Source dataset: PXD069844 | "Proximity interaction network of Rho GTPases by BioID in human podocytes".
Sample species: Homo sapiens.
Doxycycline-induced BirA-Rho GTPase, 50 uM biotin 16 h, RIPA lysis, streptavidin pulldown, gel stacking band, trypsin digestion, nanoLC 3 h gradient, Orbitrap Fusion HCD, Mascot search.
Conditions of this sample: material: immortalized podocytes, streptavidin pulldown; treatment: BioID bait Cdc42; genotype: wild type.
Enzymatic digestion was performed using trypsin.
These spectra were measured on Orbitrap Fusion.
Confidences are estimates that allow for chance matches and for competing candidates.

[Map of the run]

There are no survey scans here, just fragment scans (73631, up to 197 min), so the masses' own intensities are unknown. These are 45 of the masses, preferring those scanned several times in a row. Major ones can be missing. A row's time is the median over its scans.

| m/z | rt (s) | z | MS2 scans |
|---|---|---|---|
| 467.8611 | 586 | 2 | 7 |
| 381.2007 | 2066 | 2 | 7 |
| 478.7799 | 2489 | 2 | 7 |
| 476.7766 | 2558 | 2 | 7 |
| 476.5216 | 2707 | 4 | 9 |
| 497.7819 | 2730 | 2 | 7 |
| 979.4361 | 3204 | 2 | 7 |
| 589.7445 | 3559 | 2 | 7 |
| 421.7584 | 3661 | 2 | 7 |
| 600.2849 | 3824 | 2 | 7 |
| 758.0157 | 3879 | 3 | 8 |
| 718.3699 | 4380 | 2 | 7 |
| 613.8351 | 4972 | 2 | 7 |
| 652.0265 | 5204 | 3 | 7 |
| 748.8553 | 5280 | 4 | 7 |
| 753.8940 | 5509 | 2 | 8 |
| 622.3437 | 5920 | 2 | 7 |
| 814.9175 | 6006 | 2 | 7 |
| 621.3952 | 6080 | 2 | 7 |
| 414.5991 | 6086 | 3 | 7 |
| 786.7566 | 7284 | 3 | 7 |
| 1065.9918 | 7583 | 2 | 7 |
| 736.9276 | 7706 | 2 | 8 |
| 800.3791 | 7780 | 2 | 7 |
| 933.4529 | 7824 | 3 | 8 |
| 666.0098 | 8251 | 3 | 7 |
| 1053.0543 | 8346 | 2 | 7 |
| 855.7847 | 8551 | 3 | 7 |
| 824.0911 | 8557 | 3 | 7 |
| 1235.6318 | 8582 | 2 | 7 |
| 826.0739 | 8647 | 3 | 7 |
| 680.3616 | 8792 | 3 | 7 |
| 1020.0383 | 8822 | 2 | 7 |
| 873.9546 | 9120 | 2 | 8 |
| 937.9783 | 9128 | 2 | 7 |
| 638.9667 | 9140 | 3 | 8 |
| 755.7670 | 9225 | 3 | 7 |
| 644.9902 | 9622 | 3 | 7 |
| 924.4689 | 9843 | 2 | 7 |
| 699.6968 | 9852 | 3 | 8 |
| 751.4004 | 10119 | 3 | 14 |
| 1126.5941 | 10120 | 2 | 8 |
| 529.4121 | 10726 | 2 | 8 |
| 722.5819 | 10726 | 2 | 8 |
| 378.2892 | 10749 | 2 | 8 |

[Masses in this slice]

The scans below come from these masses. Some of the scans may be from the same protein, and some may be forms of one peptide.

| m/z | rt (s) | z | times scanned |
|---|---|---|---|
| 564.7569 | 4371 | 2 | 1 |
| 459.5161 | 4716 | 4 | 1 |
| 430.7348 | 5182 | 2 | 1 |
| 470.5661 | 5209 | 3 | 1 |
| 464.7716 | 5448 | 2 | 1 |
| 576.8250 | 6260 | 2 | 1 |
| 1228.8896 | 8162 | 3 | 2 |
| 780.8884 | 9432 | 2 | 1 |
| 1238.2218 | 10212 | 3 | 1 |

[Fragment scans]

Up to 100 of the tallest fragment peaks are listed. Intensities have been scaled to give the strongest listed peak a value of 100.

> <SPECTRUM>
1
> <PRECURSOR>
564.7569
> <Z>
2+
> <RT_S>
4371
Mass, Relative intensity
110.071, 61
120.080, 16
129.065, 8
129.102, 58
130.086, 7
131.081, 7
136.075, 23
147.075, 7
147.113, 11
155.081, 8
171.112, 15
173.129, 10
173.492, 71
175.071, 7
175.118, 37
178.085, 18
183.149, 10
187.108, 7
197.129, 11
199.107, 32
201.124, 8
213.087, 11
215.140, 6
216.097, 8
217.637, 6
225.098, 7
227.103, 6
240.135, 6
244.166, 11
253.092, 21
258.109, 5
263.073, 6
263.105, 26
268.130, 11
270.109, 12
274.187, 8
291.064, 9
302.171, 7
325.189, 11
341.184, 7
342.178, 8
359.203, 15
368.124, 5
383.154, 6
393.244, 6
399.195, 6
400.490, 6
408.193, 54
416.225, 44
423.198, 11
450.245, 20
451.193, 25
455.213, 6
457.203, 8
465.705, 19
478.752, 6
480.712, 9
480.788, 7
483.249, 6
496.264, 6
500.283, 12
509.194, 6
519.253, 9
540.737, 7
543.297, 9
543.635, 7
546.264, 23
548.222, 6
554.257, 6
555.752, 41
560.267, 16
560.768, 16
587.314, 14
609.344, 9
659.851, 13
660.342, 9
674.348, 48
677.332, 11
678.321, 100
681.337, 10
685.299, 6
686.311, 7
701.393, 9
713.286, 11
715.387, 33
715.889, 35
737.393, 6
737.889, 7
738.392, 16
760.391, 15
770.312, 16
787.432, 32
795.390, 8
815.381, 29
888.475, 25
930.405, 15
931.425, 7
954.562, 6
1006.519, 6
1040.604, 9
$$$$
Annotated peaks:
- y1 +R, 175.118
- y3 +PS, 359.203
- y4 +G, 416.225
- y6 +DF, 678.321
- y7 +H, 815.381
- y7^2, 408.193
- y8 +D, 930.405
- y8^2, 465.705
- b2 +[Formyl]-GL, 199.107
- b4 +DH, 451.193
- b6 +DF, 713.286
- b7 +G, 770.312
- y3-17, 342.178
- y4-17, 399.195
- y5-17, 546.264
- a2, 171.112
- a4, 423.198
- precursor-18^2, 555.752
- immonium H, 110.071
- immonium F, 120.080
Match: [Formyl]-GLDHDFGPSR - fairly confident, 85%
Source protein: Tight junction protein 2 (TJP2, Q9UDY2)

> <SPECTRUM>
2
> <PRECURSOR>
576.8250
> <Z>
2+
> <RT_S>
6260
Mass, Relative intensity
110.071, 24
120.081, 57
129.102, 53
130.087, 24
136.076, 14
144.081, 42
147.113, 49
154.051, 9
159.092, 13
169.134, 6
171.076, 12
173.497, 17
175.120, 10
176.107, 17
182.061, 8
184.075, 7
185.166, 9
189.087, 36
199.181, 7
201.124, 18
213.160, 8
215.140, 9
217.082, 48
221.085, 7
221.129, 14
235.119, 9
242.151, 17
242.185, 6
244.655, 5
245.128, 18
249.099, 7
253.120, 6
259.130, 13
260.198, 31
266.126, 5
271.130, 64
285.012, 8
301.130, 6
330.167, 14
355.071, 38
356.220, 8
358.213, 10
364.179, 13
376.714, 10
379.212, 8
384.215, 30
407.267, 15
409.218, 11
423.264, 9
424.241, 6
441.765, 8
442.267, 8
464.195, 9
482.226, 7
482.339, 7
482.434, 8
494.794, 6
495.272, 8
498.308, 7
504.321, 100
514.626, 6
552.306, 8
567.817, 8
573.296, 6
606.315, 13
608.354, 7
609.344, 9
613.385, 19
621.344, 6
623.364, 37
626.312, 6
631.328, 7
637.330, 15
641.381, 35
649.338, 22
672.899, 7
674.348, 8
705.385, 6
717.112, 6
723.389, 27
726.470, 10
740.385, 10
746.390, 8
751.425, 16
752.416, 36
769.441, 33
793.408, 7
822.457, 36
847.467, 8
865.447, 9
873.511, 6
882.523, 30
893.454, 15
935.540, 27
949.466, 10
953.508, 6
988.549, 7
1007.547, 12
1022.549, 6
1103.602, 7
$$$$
Annotated peaks: -
Match: no confident match

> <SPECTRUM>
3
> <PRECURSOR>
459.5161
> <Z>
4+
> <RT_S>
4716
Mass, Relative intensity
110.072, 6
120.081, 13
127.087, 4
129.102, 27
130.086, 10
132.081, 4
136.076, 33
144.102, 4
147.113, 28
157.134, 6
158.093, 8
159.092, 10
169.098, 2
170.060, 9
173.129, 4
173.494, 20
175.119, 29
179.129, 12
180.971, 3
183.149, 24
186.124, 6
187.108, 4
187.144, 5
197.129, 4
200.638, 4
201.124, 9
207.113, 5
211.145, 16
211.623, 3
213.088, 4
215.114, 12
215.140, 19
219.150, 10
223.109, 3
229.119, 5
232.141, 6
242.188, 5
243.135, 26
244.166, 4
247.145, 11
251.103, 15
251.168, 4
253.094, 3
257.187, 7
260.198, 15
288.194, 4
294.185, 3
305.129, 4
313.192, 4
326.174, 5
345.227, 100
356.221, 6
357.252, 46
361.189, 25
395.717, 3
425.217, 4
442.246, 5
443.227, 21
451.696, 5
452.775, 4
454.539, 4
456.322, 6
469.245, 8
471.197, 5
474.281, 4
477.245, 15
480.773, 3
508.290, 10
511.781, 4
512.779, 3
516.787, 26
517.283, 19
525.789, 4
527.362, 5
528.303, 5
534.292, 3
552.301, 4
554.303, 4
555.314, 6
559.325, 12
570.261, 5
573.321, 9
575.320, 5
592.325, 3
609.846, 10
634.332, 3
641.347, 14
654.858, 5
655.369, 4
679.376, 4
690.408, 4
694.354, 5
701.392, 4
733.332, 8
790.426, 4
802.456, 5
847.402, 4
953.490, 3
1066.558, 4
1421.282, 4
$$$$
Annotated peaks:
- y1 +K, 147.113
- y2 +I, 260.198
- y3 +P, 357.252
- y3^2, 179.129
- y4 +V, 456.322
- y5 +A, 527.362
- y6 +Y, 690.408
- y9^2 +PDI, 508.290
- b2 +IE, 243.135
- b3 +I, 356.221
- b5 +AQ, 555.314
- b9^2, 516.787
- b10^2 +I, 573.321
- b11^2 +Y, 654.858
- y1-18, 129.102
- y1-17, 130.086
- y2-18, 242.188
- b7-18, 802.456
- a2, 215.140
- int(PDI), 326.174
- immonium H, 110.072
- immonium Y, 136.076
Match: IEIAQKHPDIYAVPIK - confident, 99%
Source protein: Tight junction protein 2 (TJP2, Q9UDY2)

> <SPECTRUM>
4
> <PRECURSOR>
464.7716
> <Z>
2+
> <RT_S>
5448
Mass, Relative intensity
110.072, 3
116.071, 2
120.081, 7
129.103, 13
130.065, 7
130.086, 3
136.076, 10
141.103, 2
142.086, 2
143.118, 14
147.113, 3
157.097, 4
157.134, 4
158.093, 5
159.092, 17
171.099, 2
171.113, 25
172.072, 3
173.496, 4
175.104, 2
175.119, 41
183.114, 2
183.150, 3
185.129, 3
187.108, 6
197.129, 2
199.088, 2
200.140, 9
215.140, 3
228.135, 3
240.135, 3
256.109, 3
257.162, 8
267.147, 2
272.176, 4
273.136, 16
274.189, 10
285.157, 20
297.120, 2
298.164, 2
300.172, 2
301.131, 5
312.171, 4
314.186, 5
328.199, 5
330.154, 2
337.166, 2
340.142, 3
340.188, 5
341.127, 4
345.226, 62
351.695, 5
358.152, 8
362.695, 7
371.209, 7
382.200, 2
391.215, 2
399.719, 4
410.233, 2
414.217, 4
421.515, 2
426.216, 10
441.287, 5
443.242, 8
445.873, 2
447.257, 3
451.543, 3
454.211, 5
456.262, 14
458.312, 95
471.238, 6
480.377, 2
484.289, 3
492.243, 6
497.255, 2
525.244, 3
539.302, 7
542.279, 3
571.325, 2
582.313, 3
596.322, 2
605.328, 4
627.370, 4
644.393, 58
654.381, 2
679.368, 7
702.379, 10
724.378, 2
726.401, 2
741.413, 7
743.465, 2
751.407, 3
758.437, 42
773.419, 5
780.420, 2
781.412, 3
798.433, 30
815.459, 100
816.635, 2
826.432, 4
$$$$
Annotated peaks:
- y1 +R, 175.119
- y2 +V, 274.189
- y3 +A, 345.226
- y4 +L, 458.312
- y5 +W, 644.393
- y6 +N, 758.437
- y7 +G, 815.459
- b2 +LG, 171.113
- b3 +N, 285.157
- b4 +W, 471.238
- y1-17, 158.093
- y3-17, 328.199
- y4-17, 441.287
- y5-17, 627.370
- y5-17^2, 314.186
- y6-17, 741.413
- y6-17^2, 371.209
- y7-17, 798.433
- y7-17^2, 399.719
- b3-18, 267.147
- b4-17, 454.211
- a2, 143.118
- a3, 257.162
- a4, 443.242
- precursor-17^2, 456.262
- int(LA-28), 157.134
- int(GN), 172.072
- int(LA), 185.129
- int(WL-28), 272.176
- int(NW-28), 273.136
- int(WL), 300.172
- int(NW), 301.131
- int(GNW), 358.152
- int(NWL), 414.217
- immonium W, 159.092
Match: LGNWLAVR - confident, 99%
Source protein: Tight junction protein 2 (TJP2, Q9UDY2)

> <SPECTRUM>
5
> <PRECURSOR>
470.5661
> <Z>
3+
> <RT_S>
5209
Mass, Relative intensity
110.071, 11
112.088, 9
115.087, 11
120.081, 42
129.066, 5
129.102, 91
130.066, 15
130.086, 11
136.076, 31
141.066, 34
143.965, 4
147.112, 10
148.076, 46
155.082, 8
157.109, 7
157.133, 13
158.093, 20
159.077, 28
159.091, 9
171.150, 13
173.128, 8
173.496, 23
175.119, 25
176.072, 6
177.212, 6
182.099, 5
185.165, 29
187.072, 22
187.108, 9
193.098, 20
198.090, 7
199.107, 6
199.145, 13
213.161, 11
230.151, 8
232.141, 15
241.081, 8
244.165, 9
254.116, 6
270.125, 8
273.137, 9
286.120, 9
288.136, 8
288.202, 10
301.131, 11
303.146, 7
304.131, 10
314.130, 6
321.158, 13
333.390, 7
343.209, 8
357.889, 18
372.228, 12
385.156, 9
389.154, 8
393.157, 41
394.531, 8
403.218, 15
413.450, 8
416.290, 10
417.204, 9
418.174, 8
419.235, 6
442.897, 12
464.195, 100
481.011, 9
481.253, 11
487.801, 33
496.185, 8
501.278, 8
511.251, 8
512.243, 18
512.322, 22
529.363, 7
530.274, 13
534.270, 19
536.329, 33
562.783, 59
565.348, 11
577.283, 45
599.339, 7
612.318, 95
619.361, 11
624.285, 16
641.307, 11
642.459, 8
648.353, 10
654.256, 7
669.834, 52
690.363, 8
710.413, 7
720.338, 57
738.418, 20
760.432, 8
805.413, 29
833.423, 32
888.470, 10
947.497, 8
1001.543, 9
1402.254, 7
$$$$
Annotated peaks:
- y1 +R, 175.119
- y2 +G, 232.141
- y3 +C[Carboxymethyl], 393.157
- y4 +A, 464.195
- y5 +L, 577.283
- y6 +I, 690.363
- y8^2 +RD, 481.253
- y9^2 +Y, 562.783
- y10^2 +V, 612.318
- y11^2 +D, 669.834
- b2 +AD, 187.072
- b6, 720.338
- b7 +I, 833.423
- y1-18, 157.109
- y1-17, 158.093
- a2, 159.077
- int(DVYR), 534.270
- immonium R-17, 112.088
- immonium Y, 136.076
Match: ADVYRDILAC[Carboxymethyl]GR - confident, 99%
Source protein: Tight junction protein 2 (TJP2, Q9UDY2)

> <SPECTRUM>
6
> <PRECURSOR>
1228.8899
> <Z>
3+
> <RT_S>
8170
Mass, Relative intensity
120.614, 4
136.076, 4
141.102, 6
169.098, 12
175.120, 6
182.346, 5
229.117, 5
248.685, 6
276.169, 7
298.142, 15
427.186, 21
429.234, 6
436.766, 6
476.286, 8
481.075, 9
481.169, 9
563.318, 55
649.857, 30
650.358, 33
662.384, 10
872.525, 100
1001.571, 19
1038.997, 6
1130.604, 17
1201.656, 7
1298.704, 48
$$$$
Annotated peaks:
- y1 +R, 175.120
- y2 +T, 276.169
- y4 +SI, 476.286
- y5 +S, 563.318
- y6 +V, 662.384
- y8 +PL, 872.525
- y8^2, 436.766
- y9 +E, 1001.571
- y10 +E, 1130.604
- y11 +A, 1201.656
- y12 +P, 1298.704
- y12^2, 649.857
- b4, 429.234
- int(PA-28), 141.102
- int(PA), 169.098
- int(EPA), 298.142
- int(EPAE), 427.186
- immonium Y, 136.076
- y12^2 iso1, 650.358
Match: LISDFEDTDGEGGAYTDNELDEPAEEPLVSSITR - fairly confident, 90%
Source protein: Tight junction protein 2 (TJP2, Q9UDY2)

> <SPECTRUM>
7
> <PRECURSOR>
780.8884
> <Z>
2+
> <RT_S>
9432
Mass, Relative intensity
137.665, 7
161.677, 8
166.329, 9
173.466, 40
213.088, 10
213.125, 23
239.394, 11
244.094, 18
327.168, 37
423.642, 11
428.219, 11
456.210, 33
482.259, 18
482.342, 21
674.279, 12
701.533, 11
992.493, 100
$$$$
Annotated peaks:
- y8, 992.493
- b2 +[Formyl]-LA, 213.125
- b3 +N, 327.168
- b4 +E, 456.210
- int(PD), 213.088
- int(NE), 244.094
Match: [Formyl]-LANELPDWFQTAK - tentative, 40%
Source protein: Tight junction protein 2 (TJP2, Q9UDY2), if the peptide is right

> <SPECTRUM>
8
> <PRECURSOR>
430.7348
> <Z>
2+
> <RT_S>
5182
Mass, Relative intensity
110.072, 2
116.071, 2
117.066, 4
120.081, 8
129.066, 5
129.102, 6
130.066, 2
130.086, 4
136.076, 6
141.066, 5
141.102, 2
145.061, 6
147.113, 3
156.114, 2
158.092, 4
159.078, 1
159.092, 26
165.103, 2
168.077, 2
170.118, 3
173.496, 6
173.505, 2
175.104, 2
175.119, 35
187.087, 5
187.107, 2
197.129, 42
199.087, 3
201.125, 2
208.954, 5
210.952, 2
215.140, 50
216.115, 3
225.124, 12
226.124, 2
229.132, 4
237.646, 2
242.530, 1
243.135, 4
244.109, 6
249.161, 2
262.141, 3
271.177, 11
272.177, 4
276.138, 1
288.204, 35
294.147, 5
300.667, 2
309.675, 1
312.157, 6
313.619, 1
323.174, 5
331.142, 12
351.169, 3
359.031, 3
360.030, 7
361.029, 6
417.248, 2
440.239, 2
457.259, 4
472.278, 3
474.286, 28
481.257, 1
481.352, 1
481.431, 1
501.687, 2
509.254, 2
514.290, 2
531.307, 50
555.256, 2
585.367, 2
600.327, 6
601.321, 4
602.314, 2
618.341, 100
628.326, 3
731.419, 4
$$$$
Annotated peaks:
- y1 +R, 175.119
- y2 +L, 288.204
- y3 +W, 474.286
- y4 +G, 531.307
- y5 +S, 618.341
- y5^2, 309.675
- y6 +L, 731.419
- b2 +EL, 243.135
- y1-17, 158.092
- y2-17, 271.177
- y3-17, 457.259
- y5-18, 600.327
- y5-18^2, 300.667
- b2-18, 225.124
- b3-18, 312.157
- b5-18, 555.256
- a2, 215.140
- int(SG-28), 117.066
- int(SG), 145.061
- int(LS), 201.125
- int(GW-28), 216.115
- int(GW), 244.109
- int(SGW), 331.142
- immonium W, 159.092
Match: ELSGWLR - confident, 99%
Source protein: Tight junction protein 2 (TJP2, Q9UDY2)

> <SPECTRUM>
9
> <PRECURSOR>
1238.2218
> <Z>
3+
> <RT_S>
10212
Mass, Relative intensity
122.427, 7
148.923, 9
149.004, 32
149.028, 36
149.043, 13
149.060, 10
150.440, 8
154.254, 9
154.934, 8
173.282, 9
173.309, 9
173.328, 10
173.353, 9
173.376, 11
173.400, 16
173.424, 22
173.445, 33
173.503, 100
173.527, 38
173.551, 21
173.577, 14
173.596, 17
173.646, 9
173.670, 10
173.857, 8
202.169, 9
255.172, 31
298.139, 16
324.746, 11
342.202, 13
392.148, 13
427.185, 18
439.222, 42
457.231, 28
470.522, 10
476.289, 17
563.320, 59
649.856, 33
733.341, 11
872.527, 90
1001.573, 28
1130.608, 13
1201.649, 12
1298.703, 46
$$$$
Annotated peaks:
- y4, 476.289
- y5 +S, 563.320
- y8 +PLV, 872.527
- y9 +E, 1001.573
- y10 +E, 1130.608
- y11 +A, 1201.649
- y12 +P, 1298.703
- y12^2, 649.856
- b2 +[Formyl]-LI, 255.172
- b3 +S, 342.202
- b4 +D, 457.231
- b6 +FE, 733.341
- b4-18, 439.222
- int(EPA), 298.139
- int(DFE), 392.148
- int(EPAE), 427.185
Match: [Formyl]-LISDFEDTDGEGGAYTDNELDEPAEEPLVSSITR - tentative, 40%
Source protein: Tight junction protein 2 (TJP2, Q9UDY2), if the peptide is right

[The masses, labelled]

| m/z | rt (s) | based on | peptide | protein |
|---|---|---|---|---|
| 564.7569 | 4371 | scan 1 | [Formyl]-GLDHDFGPSR | TJP2 |
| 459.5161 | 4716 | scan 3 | IEIAQKHPDIYAVPIK | TJP2 |
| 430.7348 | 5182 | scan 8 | ELSGWLR | TJP2 |
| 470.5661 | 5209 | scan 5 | ADVYRDILAC[Carboxymethyl]GR | TJP2 |
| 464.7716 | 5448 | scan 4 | LGNWLAVR | TJP2 |
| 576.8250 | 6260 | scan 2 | unassigned | - |
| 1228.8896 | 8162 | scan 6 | LISDFEDTDGEGGAYTDNELDEPAEEPLVSSITR | TJP2 |
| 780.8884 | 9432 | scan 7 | [Formyl]-LANELPDWFQTAK (only a guess) | TJP2, if the peptide is right |
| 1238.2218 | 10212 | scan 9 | [Formyl]-LISDFEDTDGEGGAYTDNELDEPAEEPLVSSITR (only a guess) | TJP2, if the peptide is right |

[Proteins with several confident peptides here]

- Scans 1, 3, 4, 5, 6 and 8: 6 peptides of Tight junction protein 2 (TJP2, Q9UDY2). These scans cover residues 14-20, 224-233, 592-603, 642-649, 918-951 and 1108-1123 of its 1190 residues. Scans 7 and 9 may belong here too.